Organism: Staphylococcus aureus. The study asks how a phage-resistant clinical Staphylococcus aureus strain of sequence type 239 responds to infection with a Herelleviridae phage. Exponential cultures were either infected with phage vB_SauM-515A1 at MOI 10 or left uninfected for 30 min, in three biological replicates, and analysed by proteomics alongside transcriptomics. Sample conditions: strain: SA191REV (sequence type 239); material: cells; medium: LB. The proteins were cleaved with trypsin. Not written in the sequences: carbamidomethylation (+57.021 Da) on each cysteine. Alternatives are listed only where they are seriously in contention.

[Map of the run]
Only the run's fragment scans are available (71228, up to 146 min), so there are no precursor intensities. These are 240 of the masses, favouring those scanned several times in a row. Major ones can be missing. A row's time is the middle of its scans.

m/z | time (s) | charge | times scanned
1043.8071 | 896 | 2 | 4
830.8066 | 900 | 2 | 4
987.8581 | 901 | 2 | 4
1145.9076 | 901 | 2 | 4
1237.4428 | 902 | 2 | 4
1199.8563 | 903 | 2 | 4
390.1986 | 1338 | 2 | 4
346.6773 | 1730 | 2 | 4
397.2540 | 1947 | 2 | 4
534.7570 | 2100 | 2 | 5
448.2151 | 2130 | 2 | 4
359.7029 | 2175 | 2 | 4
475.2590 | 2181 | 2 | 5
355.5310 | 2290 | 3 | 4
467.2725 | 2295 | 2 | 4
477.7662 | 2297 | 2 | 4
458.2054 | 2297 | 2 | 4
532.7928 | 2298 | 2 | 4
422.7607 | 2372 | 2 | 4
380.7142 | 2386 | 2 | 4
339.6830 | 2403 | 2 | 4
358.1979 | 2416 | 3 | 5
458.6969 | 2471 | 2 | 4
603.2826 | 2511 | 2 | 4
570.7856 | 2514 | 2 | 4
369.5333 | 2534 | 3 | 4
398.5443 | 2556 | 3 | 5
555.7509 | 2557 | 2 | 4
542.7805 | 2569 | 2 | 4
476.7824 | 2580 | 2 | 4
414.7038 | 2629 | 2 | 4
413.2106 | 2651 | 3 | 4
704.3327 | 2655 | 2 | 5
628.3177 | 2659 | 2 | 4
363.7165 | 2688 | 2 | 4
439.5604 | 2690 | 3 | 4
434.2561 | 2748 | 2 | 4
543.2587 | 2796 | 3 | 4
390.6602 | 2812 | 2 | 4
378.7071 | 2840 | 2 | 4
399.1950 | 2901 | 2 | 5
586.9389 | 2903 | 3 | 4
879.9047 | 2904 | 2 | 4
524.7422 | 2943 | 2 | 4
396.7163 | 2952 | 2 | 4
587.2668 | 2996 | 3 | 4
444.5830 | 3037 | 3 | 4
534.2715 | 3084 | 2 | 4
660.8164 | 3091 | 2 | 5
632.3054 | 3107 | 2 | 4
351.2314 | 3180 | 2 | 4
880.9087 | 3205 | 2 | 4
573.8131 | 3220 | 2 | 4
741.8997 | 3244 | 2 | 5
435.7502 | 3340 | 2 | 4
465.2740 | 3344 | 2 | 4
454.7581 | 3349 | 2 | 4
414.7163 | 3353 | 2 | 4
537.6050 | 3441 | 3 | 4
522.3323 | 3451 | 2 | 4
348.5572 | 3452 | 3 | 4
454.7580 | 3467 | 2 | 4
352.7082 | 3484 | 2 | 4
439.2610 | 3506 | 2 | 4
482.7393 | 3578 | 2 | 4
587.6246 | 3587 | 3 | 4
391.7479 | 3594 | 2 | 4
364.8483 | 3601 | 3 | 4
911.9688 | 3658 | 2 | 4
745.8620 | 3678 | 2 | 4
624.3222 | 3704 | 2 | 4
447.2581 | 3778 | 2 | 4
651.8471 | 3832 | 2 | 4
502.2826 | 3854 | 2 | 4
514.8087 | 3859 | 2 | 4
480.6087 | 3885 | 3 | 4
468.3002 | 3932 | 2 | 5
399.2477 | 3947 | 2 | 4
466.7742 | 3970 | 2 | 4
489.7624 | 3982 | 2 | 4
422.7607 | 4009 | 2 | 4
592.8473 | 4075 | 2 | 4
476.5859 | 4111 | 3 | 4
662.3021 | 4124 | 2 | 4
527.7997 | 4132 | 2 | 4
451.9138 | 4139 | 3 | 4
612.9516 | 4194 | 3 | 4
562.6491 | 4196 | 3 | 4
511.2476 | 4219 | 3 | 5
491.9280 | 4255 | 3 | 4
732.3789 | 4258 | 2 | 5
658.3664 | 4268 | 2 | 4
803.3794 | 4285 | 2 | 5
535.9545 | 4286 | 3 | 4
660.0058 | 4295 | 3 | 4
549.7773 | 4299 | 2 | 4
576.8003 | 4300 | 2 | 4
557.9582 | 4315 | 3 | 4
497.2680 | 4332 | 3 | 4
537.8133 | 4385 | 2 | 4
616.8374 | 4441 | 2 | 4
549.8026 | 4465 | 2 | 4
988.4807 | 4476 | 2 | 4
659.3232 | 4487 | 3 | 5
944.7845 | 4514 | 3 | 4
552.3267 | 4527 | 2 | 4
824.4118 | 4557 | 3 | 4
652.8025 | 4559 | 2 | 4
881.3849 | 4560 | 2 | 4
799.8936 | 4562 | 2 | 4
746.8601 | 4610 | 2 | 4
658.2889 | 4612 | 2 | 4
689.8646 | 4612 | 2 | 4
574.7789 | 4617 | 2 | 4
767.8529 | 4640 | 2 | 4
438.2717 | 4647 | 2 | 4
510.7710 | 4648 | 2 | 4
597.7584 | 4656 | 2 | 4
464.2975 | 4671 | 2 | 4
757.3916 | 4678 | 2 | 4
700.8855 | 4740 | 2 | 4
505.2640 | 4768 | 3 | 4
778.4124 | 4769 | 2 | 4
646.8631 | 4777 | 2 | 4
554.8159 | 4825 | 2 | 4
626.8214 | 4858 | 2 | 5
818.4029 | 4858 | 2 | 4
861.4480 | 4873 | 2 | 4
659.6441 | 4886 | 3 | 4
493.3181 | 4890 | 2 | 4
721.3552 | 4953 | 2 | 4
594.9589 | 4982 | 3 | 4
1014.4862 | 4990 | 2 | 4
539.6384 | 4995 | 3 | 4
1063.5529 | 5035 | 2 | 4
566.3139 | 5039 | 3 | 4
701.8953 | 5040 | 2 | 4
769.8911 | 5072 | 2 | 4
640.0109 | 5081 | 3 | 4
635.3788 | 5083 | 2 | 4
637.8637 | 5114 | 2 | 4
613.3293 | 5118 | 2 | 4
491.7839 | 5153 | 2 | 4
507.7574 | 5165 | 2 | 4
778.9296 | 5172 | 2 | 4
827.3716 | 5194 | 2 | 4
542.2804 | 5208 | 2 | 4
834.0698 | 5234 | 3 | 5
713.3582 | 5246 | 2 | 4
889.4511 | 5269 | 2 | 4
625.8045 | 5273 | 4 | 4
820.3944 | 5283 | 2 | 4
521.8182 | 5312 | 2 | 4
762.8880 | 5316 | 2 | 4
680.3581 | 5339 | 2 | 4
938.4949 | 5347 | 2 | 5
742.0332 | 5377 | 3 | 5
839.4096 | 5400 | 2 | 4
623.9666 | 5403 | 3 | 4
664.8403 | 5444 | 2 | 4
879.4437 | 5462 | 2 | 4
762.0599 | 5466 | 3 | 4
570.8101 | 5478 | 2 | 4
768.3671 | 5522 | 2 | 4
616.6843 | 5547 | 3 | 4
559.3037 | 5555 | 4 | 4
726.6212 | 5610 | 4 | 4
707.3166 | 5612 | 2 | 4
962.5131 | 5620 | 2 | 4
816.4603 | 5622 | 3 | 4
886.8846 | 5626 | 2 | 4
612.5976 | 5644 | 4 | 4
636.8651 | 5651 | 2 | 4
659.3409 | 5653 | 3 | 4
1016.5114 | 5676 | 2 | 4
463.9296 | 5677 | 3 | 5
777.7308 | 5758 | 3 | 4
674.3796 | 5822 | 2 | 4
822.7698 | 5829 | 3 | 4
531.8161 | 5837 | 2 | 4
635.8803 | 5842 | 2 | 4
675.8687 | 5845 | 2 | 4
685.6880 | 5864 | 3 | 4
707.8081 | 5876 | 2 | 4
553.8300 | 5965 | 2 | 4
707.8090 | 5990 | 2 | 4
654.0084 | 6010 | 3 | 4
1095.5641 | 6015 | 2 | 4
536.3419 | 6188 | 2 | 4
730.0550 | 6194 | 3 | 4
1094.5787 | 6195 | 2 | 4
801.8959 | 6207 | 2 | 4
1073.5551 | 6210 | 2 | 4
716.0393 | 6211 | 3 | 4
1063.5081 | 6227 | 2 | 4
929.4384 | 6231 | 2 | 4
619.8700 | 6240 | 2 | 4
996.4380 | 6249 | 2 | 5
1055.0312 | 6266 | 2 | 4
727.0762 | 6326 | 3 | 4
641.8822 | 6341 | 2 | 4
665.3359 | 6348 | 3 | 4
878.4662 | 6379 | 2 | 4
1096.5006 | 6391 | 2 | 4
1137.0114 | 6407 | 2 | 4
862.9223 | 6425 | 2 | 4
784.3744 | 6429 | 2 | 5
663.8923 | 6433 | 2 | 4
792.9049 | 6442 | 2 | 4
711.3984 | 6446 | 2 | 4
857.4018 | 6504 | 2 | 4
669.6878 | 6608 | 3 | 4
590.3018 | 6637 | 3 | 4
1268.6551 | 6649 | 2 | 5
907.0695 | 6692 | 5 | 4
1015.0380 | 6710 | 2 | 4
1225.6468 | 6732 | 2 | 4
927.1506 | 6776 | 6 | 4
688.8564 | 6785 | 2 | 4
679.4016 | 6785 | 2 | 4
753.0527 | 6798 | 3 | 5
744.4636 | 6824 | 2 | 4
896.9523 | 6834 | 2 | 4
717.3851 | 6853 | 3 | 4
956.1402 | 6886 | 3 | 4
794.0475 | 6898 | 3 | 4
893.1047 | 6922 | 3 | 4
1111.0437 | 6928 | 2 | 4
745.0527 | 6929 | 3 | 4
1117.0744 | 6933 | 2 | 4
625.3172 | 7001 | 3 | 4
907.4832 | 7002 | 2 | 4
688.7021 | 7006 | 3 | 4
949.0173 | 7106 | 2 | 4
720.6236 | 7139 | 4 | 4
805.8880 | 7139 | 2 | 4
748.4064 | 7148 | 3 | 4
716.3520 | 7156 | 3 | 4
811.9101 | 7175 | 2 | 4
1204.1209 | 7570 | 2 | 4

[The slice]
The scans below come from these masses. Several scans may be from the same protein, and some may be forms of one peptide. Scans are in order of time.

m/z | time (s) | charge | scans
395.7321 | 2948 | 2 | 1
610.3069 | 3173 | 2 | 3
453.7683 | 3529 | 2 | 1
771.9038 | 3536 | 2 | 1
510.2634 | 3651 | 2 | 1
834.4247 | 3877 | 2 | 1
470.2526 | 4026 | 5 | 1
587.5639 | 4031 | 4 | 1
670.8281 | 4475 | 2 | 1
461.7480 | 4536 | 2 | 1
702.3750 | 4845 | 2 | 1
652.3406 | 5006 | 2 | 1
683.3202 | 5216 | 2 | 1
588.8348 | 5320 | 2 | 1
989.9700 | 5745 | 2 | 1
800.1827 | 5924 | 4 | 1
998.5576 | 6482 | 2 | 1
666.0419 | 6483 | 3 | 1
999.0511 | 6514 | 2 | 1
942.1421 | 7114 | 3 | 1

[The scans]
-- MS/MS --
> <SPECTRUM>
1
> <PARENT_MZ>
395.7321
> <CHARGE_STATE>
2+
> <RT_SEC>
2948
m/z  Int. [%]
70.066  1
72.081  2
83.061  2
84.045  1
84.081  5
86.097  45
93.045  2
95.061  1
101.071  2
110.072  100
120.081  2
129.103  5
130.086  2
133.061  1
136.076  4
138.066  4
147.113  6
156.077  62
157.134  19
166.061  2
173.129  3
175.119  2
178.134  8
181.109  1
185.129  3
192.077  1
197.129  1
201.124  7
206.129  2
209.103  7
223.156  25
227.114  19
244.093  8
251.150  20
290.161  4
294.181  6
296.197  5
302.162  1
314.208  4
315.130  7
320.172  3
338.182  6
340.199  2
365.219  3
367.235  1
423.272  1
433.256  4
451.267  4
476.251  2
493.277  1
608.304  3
What it could be:
1) HLSLIAH, probability 90%
Protein: Dihydrofolate synthase/folylpolyglutamate synthase (GQX37_11820, A0A850G2F0)
Fragment assignments:
86.097	imm. L/I
110.072	imm. H
138.066	y1-H2O
156.077	y1
157.134	int(IA-CO)
173.129	int(LS-CO)
185.129	int(IA)
201.124	int(LS)
209.103	y2-H2O
223.156	a2
227.114	y2
251.150	b2
296.197	int(LSL-H2O)
314.208	int(LSL)
320.172	b3-H2O
338.182	b3
340.199	y3
423.272	a4
433.256	b4-H2O
451.267	b4

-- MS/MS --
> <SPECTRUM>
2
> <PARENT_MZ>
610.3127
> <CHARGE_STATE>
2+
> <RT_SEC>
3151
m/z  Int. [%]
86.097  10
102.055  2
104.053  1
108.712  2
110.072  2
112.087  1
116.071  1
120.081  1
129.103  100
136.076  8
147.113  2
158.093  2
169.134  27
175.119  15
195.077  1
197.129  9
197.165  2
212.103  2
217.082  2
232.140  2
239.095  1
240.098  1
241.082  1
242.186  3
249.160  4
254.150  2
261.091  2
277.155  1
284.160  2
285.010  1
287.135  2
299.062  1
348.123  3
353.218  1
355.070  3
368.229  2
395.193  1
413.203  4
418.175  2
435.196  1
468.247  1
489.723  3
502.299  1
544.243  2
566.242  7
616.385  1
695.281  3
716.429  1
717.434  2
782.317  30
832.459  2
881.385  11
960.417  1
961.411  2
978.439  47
What it could be:
1) IKPVSEMMER, probability 99%
Protein: Dihydrofolate synthase/folylpolyglutamate synthase (GQX37_11820, A0A850G2F0)
Fragment assignments:
86.097	imm. L/I
102.055	imm. E
104.053	imm. M
112.087	imm. R-NH3
158.093	y1-NH3
169.134	int(PV-CO)
175.119	y1
197.129	int(PV)
217.082	int(SE)
242.186	b2
261.091	int(EM)
284.160	int(PVS)
287.135	y2-NH3
348.123	int(SEM)
413.203	int(PVSE)
418.175	y3-NH3
489.723	y8²⁺
544.243	int(PVSEM)
566.242	y4
695.281	y5
782.317	y6
881.385	y7
961.411	y8-NH3
978.439	y8

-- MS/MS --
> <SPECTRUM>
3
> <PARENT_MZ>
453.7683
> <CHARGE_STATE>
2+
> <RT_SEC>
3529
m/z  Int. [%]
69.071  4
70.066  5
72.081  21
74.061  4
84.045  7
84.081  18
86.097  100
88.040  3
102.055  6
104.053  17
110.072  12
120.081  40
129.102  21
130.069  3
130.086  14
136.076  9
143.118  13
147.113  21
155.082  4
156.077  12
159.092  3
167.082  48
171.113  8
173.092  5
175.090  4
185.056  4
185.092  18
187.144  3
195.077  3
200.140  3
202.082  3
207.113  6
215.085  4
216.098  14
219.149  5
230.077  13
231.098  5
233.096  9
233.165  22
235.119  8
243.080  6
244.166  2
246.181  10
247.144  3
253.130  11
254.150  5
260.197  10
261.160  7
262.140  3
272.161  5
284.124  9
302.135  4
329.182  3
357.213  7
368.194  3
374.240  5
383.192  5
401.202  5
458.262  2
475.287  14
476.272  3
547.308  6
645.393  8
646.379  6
What it could be:
1) IFVATEVK, probability 98%
Protein: Sortase (srtA, Q9S446)
Fragment assignments:
72.081	imm. V
74.061	imm. T
84.045	imm. E-H2O
84.081	imm. K-NH3
86.097	imm. L/I
102.055	imm. E
120.081	imm. F
129.102	y1-H2O
130.086	y1-NH3
147.113	y1
233.165	a2
246.181	y2
254.150	int(VAT-H2O)
261.160	b2
272.161	int(VAT)
284.124	int(ATE-H2O)
302.135	int(ATE)
357.213	y3-H2O
401.202	int(VATE)
458.262	y4-H2O
476.272	y4
547.308	y5
646.379	y6

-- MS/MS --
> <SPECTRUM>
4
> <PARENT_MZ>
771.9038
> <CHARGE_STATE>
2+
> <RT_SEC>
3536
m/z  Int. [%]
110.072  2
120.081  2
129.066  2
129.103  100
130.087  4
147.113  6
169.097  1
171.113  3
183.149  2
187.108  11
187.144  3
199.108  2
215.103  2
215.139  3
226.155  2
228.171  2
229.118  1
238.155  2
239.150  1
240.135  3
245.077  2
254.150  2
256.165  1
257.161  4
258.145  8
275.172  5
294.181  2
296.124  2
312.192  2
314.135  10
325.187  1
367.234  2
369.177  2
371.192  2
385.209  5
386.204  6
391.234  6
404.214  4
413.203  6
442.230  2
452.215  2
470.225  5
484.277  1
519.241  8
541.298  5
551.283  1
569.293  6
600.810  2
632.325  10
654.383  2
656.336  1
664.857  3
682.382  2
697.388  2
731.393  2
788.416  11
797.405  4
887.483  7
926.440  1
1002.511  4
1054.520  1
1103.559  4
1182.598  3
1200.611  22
What it could be:
1) DVKPTDVGVLDEQK, probability 99%
Protein: Sortase (srtA, Q9S446)
Fragment assignments:
129.103	y1-H2O
130.087	y1-NH3
147.113	y1
187.108	a2
215.103	b2
256.165	int(VGV)
257.161	y2-H2O
258.145	y2-NH3
275.172	y2
296.124	int(PTD-H2O)
314.135	int(PTD)
325.187	b3-H2O
371.192	int(DVGV)
385.209	int(GVLD)
386.204	y3-H2O
404.214	y3
413.203	int(PTDV)
442.230	int(KPTD)
470.225	int(PTDVG)
519.241	y4
541.298	b5
569.293	int(PTDVGV)
600.810	y11²⁺
632.325	y5
664.857	y12²⁺
731.393	y6
788.416	y7
887.483	y8
1002.511	y9
1103.559	y10
1182.598	y11-H2O
1200.611	y11

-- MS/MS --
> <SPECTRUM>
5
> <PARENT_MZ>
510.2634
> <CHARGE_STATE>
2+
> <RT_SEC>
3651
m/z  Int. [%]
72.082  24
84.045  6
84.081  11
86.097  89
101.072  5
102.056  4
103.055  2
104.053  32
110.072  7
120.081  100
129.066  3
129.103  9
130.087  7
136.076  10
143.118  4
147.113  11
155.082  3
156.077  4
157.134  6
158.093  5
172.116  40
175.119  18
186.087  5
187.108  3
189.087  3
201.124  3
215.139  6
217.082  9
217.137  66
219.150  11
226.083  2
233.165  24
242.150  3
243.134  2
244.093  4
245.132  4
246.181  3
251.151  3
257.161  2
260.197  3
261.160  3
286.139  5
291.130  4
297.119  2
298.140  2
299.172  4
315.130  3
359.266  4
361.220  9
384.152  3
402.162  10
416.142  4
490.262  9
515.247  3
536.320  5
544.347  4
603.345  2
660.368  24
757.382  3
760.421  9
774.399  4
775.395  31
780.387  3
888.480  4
What it could be:
1) MIDGIESVR, probability 99%
Protein: Dihydrofolate synthase/folylpolyglutamate synthase (GQX37_11820, A0A850G2F0)
Fragment assignments:
72.082	imm. V
84.045	imm. E-H2O
86.097	imm. L/I
102.056	imm. E
104.053	imm. M
158.093	y1-NH3
175.119	y1
187.108	int(SV)
189.087	int(ES-CO)
215.139	int(IE-CO)
217.082	int(ES)
217.137	a2
243.134	int(IE)
245.132	b2
257.161	y2-NH3
286.139	int(IDG)
361.220	y3
490.262	y4
603.345	y5
660.368	y6
757.382	y7-H2O
775.395	y7
888.480	y8

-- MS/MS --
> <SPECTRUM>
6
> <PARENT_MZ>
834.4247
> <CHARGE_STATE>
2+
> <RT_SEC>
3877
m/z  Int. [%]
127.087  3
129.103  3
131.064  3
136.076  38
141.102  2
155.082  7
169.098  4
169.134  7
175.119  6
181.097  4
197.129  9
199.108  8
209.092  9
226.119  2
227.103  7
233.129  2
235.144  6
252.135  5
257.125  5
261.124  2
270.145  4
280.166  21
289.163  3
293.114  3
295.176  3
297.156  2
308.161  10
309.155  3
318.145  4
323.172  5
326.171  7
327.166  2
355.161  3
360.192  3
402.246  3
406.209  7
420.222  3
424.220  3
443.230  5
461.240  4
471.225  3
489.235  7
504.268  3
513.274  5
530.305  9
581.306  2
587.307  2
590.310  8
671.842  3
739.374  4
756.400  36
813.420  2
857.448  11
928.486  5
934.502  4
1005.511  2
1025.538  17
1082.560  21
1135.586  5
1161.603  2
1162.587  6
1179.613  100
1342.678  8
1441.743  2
What it could be:
1) EPVYPGPATPEQLNR, probability 99%
Protein: Sortase (srtA, Q9S446)
Fragment assignments:
127.087	int(PG-CO)
136.076	imm. Y
141.102	int(PA-CO)
155.082	int(PG)
169.098	int(PA)
169.134	int(PV-CO)
175.119	y1
197.129	int(PV)
199.108	a2
209.092	b2-H2O
226.119	int(GPA)
227.103	b2
233.129	int(YP-CO)
252.135	int(PGP)
261.124	int(YP)
270.145	int(PAT)
289.163	y2
308.161	b3-H2O
318.145	int(YPG)
323.172	int(PGPA)
326.171	b3
327.166	int(GPAT)
355.161	int(PEQ)
360.192	int(PVY)
402.246	y3
420.222	y7-H2O²⁺
424.220	int(PGPAT)
461.240	a4
471.225	b4-H2O
489.235	b4
504.268	y9-H2O²⁺
513.274	y9²⁺
530.305	y4
581.306	y11-H2O²⁺
590.310	y11²⁺
671.842	y12²⁺
739.374	y6-NH3
756.400	y6
857.448	y7
928.486	y8
1025.538	y9
1082.560	y10
1161.603	y11-H2O
1162.587	y11-NH3
1179.613	y11
1342.678	y12
1441.743	y13

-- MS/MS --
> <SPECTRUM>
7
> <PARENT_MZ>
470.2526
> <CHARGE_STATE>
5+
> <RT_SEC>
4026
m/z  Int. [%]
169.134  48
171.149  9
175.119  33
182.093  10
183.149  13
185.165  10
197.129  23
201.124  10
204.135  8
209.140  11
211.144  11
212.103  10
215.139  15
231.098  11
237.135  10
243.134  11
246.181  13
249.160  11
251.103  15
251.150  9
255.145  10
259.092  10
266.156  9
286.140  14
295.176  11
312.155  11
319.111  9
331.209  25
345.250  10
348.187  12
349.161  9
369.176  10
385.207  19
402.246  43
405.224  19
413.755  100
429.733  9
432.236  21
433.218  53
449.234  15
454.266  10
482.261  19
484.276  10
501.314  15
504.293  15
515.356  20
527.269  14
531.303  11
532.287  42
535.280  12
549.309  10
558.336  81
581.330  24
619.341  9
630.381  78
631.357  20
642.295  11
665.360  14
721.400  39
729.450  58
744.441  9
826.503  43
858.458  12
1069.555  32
What it could be:
1) QAIHVVIEEMKPNHYGVAGVR, probability 90%
Protein: Probable tautomerase SAV1363 (SAV1363, P67526)
Fragment assignments:
175.119	y1
182.093	b2-H2O
209.140	int(HV-CO)
212.103	int(PN)
215.139	int(IE-CO)
231.098	int(EE-CO)
237.135	int(HV)
243.134	int(IE)
251.150	int(IH)
259.092	int(EE)
266.156	b5-H2O²⁺
295.176	b3-H2O
331.209	y3
349.161	int(PNH)
402.246	y4
429.733	y8²⁺
432.236	b4-H2O
433.218	b4-NH3
501.314	y5
531.303	b5-H2O
532.287	b5-NH3
535.280	y10²⁺
549.309	b5
558.336	y6
631.357	b6-NH3
721.400	y7
744.441	b7-NH3
858.458	y8
1069.555	y10

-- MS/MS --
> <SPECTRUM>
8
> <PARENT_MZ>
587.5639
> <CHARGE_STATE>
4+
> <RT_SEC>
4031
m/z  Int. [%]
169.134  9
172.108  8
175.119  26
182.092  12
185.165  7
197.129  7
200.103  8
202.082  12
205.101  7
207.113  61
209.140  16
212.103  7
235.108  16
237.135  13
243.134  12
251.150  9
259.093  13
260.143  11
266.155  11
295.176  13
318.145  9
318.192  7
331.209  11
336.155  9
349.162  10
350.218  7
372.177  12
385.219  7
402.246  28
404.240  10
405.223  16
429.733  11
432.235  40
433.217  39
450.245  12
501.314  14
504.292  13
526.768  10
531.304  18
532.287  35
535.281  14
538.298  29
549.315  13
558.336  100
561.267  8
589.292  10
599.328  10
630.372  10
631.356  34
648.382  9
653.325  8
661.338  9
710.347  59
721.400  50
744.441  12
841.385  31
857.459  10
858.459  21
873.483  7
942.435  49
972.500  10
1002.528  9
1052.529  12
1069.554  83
The same neutral mass as scan 7, at another charge and at about the same time. Recurring here: that scan's y4, y5, y6, y7, y8, y8²⁺, y10 and y10²⁺.
What it could be:
1) QAIHVVIEEMKPNHYGVAGVR, probability 99%
Protein: Probable tautomerase SAV1363 (SAV1363, P67526)
Fragment assignments:
172.108	a2
175.119	y1
182.092	b2-H2O
200.103	b2
209.140	int(HV-CO)
212.103	int(PN)
237.135	int(HV)
243.134	int(IE)
251.150	int(IH)
259.093	int(EE)
260.143	int(MK)
266.155	b5-H2O²⁺
295.176	b3-H2O
331.209	y3
349.162	int(PNH)
350.218	int(IHV)
372.177	int(IEE)
385.219	y4-NH3
402.246	y4
429.733	y8²⁺
432.235	b4-H2O
433.217	b4-NH3
450.245	b4
501.314	y5
526.768	y10-NH3²⁺
531.304	b5-H2O
532.287	b5-NH3
535.281	y10²⁺
549.315	b5
558.336	y6
599.328	y11²⁺
630.372	b6-H2O
631.356	b6-NH3
648.382	b6
721.400	y7
744.441	b7-NH3
858.459	y8
873.483	b8-NH3
972.500	y9
1002.528	b9-NH3
1052.529	y10-NH3
1069.554	y10

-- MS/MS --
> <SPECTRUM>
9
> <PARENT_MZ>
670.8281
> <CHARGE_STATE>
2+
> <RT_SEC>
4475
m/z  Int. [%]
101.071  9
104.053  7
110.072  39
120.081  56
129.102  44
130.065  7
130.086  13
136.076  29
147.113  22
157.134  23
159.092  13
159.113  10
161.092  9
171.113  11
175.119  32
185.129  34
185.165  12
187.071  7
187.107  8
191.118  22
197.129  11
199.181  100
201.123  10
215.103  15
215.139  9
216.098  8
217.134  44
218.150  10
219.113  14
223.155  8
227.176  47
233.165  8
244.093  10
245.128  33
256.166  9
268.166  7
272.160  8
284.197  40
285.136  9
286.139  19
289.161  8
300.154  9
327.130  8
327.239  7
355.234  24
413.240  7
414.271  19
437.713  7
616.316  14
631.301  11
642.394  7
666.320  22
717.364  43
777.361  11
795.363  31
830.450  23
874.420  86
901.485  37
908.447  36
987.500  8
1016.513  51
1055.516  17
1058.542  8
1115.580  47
What it could be:
1) TSPFIETFNER, probability 90%
Protein: Dihydrofolate synthase/folylpolyglutamate synthase (GQX37_11820, A0A850G2F0)
Fragment assignments:
120.081	imm. F
161.092	a2
175.119	y1
286.139	b3
666.320	y5
795.363	y6
908.447	y7
1055.516	y8

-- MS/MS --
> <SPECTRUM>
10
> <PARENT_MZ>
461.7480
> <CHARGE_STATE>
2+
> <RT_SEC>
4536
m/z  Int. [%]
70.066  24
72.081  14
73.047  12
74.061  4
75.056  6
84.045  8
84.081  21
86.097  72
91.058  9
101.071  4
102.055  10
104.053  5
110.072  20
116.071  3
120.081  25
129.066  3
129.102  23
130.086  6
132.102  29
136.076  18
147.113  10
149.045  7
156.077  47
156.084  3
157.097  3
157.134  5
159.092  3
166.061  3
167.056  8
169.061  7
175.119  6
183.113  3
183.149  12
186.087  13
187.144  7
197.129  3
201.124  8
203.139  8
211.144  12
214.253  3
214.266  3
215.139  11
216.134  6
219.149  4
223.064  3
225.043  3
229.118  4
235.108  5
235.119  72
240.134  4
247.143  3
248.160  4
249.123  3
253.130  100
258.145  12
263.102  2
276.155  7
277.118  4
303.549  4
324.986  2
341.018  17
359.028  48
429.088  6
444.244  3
What it could be:
1) SKLDFEAL, probability 95%
Protein: Dihydrofolate synthase/folylpolyglutamate synthase (GQX37_11820, A0A850G2F0)
Fragment assignments:
84.045	imm. E-H2O
84.081	imm. K-NH3
86.097	imm. L/I
102.055	imm. E
120.081	imm. F
132.102	y1
203.139	y2
216.134	b2
444.244	b4

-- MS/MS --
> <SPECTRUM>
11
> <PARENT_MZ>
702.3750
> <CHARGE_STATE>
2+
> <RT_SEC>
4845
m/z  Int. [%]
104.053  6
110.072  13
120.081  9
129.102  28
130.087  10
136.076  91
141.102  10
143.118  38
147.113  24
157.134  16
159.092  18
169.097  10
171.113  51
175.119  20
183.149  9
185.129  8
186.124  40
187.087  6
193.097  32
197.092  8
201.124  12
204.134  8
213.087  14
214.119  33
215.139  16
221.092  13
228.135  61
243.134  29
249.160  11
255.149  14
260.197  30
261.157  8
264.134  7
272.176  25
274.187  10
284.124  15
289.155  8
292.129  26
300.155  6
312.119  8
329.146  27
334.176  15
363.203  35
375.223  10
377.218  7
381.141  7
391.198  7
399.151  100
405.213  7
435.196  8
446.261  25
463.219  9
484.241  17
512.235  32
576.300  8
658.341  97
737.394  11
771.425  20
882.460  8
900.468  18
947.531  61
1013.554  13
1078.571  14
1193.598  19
What it could be:
1) VAGYIEIPDADIK, probability 99%
Protein: Sortase (srtA, Q9S446)
Fragment assignments:
129.102	y1-H2O
130.087	y1-NH3
136.076	imm. Y
143.118	a2
147.113	y1
171.113	b2
228.135	b3
260.197	y2
284.124	int(PDA)
292.129	int(AGY)
300.155	int(ADI)
334.176	int(GYI)
363.203	a4
375.223	y3
391.198	b4
399.151	int(PDAD)
405.213	int(AGYI)
446.261	y4
463.219	int(GYIE)
512.235	int(PDADI)
658.341	y6
771.425	y7
882.460	y8-H2O
900.468	y8
1013.554	y9

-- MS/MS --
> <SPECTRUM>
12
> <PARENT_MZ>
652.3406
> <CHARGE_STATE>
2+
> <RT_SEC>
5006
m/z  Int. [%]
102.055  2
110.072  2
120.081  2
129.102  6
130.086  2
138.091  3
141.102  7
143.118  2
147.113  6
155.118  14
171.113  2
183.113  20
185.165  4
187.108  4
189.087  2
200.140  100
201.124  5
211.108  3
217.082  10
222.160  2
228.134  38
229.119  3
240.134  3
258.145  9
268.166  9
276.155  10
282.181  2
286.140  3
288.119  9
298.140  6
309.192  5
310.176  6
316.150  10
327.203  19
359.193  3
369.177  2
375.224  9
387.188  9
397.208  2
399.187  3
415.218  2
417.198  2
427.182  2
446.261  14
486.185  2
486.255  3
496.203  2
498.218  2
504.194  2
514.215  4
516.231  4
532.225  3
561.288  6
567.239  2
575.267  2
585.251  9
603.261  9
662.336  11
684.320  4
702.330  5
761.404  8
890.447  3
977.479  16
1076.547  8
What it could be:
1) NLVSEVTDAVEK, probability 99%
Protein: Probable tautomerase SAV1363 (SAV1363, P67526)
Fragment assignments:
102.055	imm. E
129.102	y1-H2O
130.086	y1-NH3
143.118	int(AV-CO)
147.113	y1
171.113	int(AV)
183.113	int(VT-H2O)
187.108	int(VS)
189.087	int(SE-CO)
200.140	a2
201.124	int(VT)
211.108	b2-NH3
217.082	int(SE)
228.134	b2
229.119	int(EV)
258.145	y2-H2O
276.155	y2
286.140	int(DAV)
288.119	int(TDA)
298.140	int(VSE-H2O)
309.192	b3-H2O
310.176	b3-NH3
316.150	int(VSE)
327.203	b3
375.224	y3
387.188	int(VTDA)
397.208	b4-NH3
415.218	int(VSEV)
417.198	int(SEVT)
446.261	y4
561.288	y5
662.336	y6
761.404	y7
890.447	y8
977.479	y9
1076.547	y10

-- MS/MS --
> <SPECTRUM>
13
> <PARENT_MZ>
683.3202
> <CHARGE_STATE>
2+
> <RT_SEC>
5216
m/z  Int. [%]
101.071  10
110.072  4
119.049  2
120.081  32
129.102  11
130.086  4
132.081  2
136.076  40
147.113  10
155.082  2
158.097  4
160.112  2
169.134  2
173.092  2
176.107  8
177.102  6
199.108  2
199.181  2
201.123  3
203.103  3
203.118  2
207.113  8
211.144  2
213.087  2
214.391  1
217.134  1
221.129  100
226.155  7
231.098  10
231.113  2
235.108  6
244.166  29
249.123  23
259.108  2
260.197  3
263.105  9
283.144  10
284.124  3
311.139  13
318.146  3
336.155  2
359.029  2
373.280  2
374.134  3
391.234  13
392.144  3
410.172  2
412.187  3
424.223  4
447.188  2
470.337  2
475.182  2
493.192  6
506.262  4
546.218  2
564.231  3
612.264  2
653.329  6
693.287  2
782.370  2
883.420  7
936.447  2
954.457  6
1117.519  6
What it could be:
1) TFYATEFDFPK, probability 99%
Protein: Dihydrofolate synthase/folylpolyglutamate synthase (GQX37_11820, A0A850G2F0)
Fragment assignments:
120.081	imm. F
129.102	y1-H2O
130.086	y1-NH3
136.076	imm. Y
147.113	y1
155.082	int(AT-H2O)
173.092	int(AT)
203.103	int(TE-CO)
207.113	int(YA-CO)
213.087	int(TE-H2O)
221.129	a2
226.155	y2-H2O
231.098	int(TE)
231.113	b2-H2O
235.108	int(YA)
244.166	y2
249.123	b2
263.105	int(FD)
283.144	int(FY-CO)
311.139	int(FY)
318.146	int(YAT-H2O)
336.155	int(YAT)
374.134	int(EFD-H2O)
391.234	y3
392.144	int(EFD)
410.172	int(FDF)
412.187	b3
493.192	int(TEFD)
506.262	y4
653.329	y5
782.370	y6
883.420	y7
936.447	y8-H2O
954.457	y8
1117.519	y9

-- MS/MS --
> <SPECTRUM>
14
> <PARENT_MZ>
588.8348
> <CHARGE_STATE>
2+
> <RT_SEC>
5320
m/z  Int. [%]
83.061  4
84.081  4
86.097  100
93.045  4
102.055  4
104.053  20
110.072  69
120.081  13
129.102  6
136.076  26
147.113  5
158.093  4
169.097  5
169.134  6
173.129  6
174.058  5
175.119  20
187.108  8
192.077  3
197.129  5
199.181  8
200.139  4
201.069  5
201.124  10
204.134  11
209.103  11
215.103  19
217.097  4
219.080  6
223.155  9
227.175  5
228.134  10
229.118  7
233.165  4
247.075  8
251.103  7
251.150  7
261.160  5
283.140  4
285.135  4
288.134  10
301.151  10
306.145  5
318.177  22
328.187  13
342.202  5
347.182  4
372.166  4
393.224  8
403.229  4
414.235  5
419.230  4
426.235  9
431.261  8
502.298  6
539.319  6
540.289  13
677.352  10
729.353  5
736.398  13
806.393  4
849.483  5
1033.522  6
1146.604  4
What it could be:
1) VDILFSAINGK, probability 99%
Protein: Dihydrofolate synthase/folylpolyglutamate synthase (GQX37_11820, A0A850G2F0)
Fragment assignments:
84.081	imm. K-NH3
86.097	imm. L/I
120.081	imm. F
129.102	y1-H2O
147.113	y1
187.108	a2
204.134	y2
215.103	b2
288.134	int(FSA-H2O)
301.151	y3-NH3
306.145	int(FSA)
318.177	y3
328.187	b3
342.202	int(DIL)
414.235	y4-NH3
419.230	int(LFSA)
431.261	y4
502.298	y5
736.398	y7
849.483	y8

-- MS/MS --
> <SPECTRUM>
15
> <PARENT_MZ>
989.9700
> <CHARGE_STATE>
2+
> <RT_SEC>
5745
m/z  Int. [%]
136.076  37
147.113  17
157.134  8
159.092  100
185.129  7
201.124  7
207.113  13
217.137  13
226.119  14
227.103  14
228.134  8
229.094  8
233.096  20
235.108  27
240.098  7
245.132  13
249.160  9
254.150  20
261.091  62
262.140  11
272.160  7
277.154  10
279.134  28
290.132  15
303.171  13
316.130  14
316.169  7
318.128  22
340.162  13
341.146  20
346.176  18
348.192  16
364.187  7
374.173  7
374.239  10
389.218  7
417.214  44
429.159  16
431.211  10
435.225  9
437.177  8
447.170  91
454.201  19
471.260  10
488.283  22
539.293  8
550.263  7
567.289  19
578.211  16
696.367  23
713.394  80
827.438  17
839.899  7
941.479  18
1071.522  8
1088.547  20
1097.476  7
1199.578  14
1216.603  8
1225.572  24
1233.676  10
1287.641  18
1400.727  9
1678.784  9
What it could be:
1) MEWMLAQFNNPQNNIK via the M+1 peak, probability 99%
Protein: Dihydrofolate synthase/folylpolyglutamate synthase (GQX37_11820, A0A850G2F0)
Fragment assignments:
147.113	y1
157.134	int(LA-CO)
159.092	imm. W
185.129	int(LA)
217.137	int(ML-CO)
226.119	int(PQ)
228.134	int(NI)
229.094	int(NN)
233.096	a2
245.132	int(ML)
261.091	b2
290.132	int(WM-CO)
316.130	int(EW)
316.169	int(MLA)
318.128	int(WM)
340.162	int(NPQ)
374.239	y3
429.159	b3-H2O
431.211	int(WML)
447.170	b3
454.201	int(NNPQ)
471.260	y4-NH3
488.283	y4
567.289	int(PQNNI)
578.211	b4
696.367	y6-NH3
713.394	y6
827.438	y7
941.479	y8
1071.522	y9-NH3
1088.547	y9
1199.578	y10-NH3
1216.603	y10
1287.641	y11
1400.727	y12

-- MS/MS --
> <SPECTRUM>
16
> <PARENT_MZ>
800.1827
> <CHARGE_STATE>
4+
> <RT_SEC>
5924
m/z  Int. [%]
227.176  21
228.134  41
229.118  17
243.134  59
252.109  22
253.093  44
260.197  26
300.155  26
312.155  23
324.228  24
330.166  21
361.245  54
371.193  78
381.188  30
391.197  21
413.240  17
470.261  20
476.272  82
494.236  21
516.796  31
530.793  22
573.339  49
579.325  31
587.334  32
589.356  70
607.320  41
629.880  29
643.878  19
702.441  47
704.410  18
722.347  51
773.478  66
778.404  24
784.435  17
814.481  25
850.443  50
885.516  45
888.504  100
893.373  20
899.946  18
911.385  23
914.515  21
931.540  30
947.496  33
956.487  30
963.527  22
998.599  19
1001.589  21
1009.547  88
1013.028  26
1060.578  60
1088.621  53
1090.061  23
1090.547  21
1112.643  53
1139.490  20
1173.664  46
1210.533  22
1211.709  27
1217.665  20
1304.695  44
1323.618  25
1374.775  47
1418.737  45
What it could be:
1) IEQVHDKPLIILDGAHNSESIDALIDTIK, probability 99%
Protein: Dihydrofolate synthase/folylpolyglutamate synthase (GQX37_11820, A0A850G2F0)
Fragment assignments:
227.176	int(LI)
228.134	int(QV)
229.118	int(LD)
243.134	b2
252.109	int(HN)
253.093	int(HD)
260.197	y2
300.155	int(IDA)
312.155	int(ESI-H2O)
324.228	int(PLI)
330.166	int(ESI)
361.245	y3
371.193	b3
381.188	int(HDK)
413.240	int(IDAL)
470.261	b4
476.272	y4
494.236	int(EQVH)
530.793	b9²⁺
579.325	a5
587.334	b10²⁺
589.356	y5
607.320	b5
643.878	b11²⁺
702.441	y6
722.347	b6
773.478	y7
778.404	y14²⁺
850.443	b7
888.504	y8
899.946	y17²⁺
947.496	b8
956.487	y18²⁺
1001.589	y9
1013.028	y19²⁺
1060.578	b9
1088.621	y10
1090.061	b20-H2O²⁺
1090.547	b20-NH3²⁺
1173.664	b10
1217.665	y11
1304.695	y12
1418.737	y13

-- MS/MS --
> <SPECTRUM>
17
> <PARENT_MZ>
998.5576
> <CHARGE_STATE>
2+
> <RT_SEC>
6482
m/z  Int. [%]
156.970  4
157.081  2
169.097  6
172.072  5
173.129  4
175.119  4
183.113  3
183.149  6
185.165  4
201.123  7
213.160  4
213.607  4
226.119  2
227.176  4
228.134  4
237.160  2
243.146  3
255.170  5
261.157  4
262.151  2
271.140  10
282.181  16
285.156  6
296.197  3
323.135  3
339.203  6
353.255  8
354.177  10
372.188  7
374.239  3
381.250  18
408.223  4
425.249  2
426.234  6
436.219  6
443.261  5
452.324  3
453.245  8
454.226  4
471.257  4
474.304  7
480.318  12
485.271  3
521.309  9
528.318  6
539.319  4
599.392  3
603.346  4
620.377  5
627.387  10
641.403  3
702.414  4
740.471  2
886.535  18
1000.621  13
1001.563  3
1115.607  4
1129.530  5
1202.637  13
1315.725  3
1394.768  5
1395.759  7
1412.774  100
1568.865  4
What it could be:
1) ISLNGVPISNDAIVELVSR, probability 99%
Protein: Dihydrofolate synthase/folylpolyglutamate synthase (GQX37_11820, A0A850G2F0)
Fragment assignments:
172.072	int(NG)
173.129	a2
175.119	y1
183.113	b2-H2O
185.165	int(IV-CO)
201.123	b2
213.160	int(IV)
228.134	int(LN)
262.151	y2
271.140	int(NGV)
285.156	int(LNG)
296.197	b3-H2O
372.188	int(SLNG)
474.304	y4
485.271	b5
603.346	y5
702.414	y6
886.535	y8
1001.563	y9
1115.607	y10
1202.637	y11
1315.725	y12
1394.768	y13-H2O
1395.759	y13-NH3
1412.774	y13
1568.865	y15

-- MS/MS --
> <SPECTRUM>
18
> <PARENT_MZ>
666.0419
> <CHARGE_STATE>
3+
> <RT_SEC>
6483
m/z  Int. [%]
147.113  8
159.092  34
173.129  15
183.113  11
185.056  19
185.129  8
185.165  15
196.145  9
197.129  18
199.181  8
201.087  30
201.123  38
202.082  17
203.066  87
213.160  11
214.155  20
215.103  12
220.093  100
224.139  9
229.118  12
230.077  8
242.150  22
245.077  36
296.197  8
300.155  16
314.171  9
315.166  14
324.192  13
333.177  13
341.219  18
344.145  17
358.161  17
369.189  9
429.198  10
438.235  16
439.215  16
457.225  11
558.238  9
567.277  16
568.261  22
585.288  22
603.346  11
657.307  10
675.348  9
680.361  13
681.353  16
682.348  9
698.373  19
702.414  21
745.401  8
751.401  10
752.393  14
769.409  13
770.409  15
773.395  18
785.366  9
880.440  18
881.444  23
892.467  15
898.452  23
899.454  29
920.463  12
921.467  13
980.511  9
The same neutral mass as scan 17, in a different charge state and at about the same time. Recurring here: that scan's b2, y5 and y6.
What it could be:
1) ISLNGVPISNDAIVELVSR, probability 60%
Protein: Dihydrofolate synthase/folylpolyglutamate synthase (GQX37_11820, A0A850G2F0), if the peptide is right
Fragment assignments:
173.129	a2
183.113	b2-H2O
201.123	b2
296.197	b3-H2O
603.346	y5
698.373	y13-NH3²⁺
702.414	y6
Probably mixed in: RPDYIGAFWNVVNWEK, charge 3, m/z 665.34; its peaks: y1 147.113, b3 369.189, y5 675.348, b7 773.395, b8 920.463

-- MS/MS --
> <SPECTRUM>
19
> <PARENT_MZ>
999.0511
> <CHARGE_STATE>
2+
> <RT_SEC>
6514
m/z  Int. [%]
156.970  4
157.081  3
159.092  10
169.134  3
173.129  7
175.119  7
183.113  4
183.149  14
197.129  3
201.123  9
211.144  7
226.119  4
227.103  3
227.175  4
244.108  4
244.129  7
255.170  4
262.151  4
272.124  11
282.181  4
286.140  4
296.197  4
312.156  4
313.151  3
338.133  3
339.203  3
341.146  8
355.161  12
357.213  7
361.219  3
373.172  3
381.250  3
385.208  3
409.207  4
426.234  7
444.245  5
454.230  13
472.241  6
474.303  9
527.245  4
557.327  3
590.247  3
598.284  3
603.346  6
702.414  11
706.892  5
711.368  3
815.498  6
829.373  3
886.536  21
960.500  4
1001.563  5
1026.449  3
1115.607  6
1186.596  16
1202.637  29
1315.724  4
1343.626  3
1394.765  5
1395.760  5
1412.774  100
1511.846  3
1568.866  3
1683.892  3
Against scan 17, this peptide measures about 0.99 Da heavier. The peaks in common include scan 17's y6, y8, y9, y10, y11, y12, y13 and y15.
What it could be:
1) ISLN[Deamidated]GVPISNDAIVELVSR, probability 98%
Protein: Dihydrofolate synthase/folylpolyglutamate synthase (GQX37_11820, A0A850G2F0)
Fragment assignments:
169.134	int(VP-CO)
173.129	a2
175.119	y1
183.113	b2-H2O
183.149	int(PI-CO)
197.129	int(VP)
201.123	b2
211.144	int(PI)
262.151	y2
272.124	int(N[Deamidated]GV)
286.140	int(LN[Deamidated]G)
296.197	b3-H2O
361.219	y3
373.172	int(SLN[Deamidated]G)
385.208	int(LN[Deamidated]GV)
474.303	y4
527.245	int(PISND)
598.284	int(PISNDA)
603.346	y5
702.414	y6
706.892	y13²⁺
815.498	y7
886.536	y8
1001.563	y9
1115.607	y10
1202.637	y11
1315.724	y12
1394.765	b14
1395.760	y13-NH3
1412.774	y13
1511.846	y14
1568.866	y15
1683.892	y16

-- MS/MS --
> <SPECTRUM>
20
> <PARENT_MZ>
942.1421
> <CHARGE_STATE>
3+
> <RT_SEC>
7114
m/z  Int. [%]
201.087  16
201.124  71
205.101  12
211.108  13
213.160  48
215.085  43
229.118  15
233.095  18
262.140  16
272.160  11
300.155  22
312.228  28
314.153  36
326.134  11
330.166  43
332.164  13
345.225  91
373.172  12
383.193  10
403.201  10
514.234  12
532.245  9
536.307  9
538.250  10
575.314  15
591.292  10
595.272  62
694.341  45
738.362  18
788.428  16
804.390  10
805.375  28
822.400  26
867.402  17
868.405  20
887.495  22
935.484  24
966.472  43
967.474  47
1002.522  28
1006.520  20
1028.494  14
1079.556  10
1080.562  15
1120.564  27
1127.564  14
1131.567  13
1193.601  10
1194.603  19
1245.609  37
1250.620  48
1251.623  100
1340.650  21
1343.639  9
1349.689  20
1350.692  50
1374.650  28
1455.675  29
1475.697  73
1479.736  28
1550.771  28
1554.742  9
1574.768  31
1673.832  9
What it could be:
1) KEEIVGSIENDEIQLVDDYVEFIK, probability 60%
Protein: Dihydrofolate synthase/folylpolyglutamate synthase (GQX37_11820, A0A850G2F0), if the peptide is right
Fragment assignments:
536.307	y4
1028.494	y8
1127.564	y9
1343.639	b12
1350.692	y11-H2O
Probably mixed in: MTVAEVGNIVEFMDGLR, charge 2, m/z 940.97; its peaks: b2 233.095, b3 332.164, y3 345.225, b4 403.201, b5 532.245, y5 591.292, y6 738.362, y7 867.402, y8 966.472, y9 1079.556, y10 1193.601, y11 1250.620, y12 1349.689

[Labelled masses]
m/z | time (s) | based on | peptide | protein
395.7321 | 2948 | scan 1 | HLSLIAH | Dihydrofolate synthase/folylpolyglutamate synthase (A0A850G2F0)
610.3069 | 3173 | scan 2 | IKPVSEMMER | Dihydrofolate synthase/folylpolyglutamate synthase (A0A850G2F0)
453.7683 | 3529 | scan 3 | IFVATEVK | srtA
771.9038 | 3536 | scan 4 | DVKPTDVGVLDEQK | srtA
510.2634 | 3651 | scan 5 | MIDGIESVR | Dihydrofolate synthase/folylpolyglutamate synthase (A0A850G2F0)
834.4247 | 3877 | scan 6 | EPVYPGPATPEQLNR | srtA
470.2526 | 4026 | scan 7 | QAIHVVIEEMKPNHYGVAGVR | SAV1363
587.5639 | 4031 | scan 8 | QAIHVVIEEMKPNHYGVAGVR | SAV1363
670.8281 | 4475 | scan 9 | TSPFIETFNER | Dihydrofolate synthase/folylpolyglutamate synthase (A0A850G2F0)
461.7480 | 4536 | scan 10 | SKLDFEAL | Dihydrofolate synthase/folylpolyglutamate synthase (A0A850G2F0)
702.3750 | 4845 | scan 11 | VAGYIEIPDADIK | srtA
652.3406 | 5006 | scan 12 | NLVSEVTDAVEK | SAV1363
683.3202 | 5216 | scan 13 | TFYATEFDFPK | Dihydrofolate synthase/folylpolyglutamate synthase (A0A850G2F0)
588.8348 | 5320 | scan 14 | VDILFSAINGK | Dihydrofolate synthase/folylpolyglutamate synthase (A0A850G2F0)
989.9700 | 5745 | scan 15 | MEWMLAQFNNPQNNIK via the M+1 peak | Dihydrofolate synthase/folylpolyglutamate synthase (A0A850G2F0)
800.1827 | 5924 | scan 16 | IEQVHDKPLIILDGAHNSESIDALIDTIK | Dihydrofolate synthase/folylpolyglutamate synthase (A0A850G2F0)
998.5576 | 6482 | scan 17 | ISLNGVPISNDAIVELVSR | Dihydrofolate synthase/folylpolyglutamate synthase (A0A850G2F0)
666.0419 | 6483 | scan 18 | ISLNGVPISNDAIVELVSR (uncertain) | Dihydrofolate synthase/folylpolyglutamate synthase (A0A850G2F0), if the peptide is right
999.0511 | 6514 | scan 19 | ISLN[Deamidated]GVPISNDAIVELVSR | Dihydrofolate synthase/folylpolyglutamate synthase (A0A850G2F0)
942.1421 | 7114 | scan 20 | KEEIVGSIENDEIQLVDDYVEFIK (uncertain) | Dihydrofolate synthase/folylpolyglutamate synthase (A0A850G2F0), if the peptide is right

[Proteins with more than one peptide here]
- Scans 1, 2, 5, 9, 10, 13, 14, 15, 16, 17 and 19: 10 peptides of Dihydrofolate synthase/folylpolyglutamate synthase (GQX37_11820, A0A850G2F0). These scans cover residues 25-40, 72-111, 284-292, 297-325, 333-343, 351-368 and 416-423 of its 423 residues. Scans 18 and 20 may belong here too.
- Scans 3, 4, 6 and 11: 4 peptides of Sortase (srtA, Q9S446). These scans cover residues 72-99, 160-173 and 199-206 of its 206 residues.
- Scans 7, 8 and 12: 2 peptides of Probable tautomerase SAV1363 (SAV1363, P67526). These scans cover residues 19-30 and 37-57 of its 61 residues.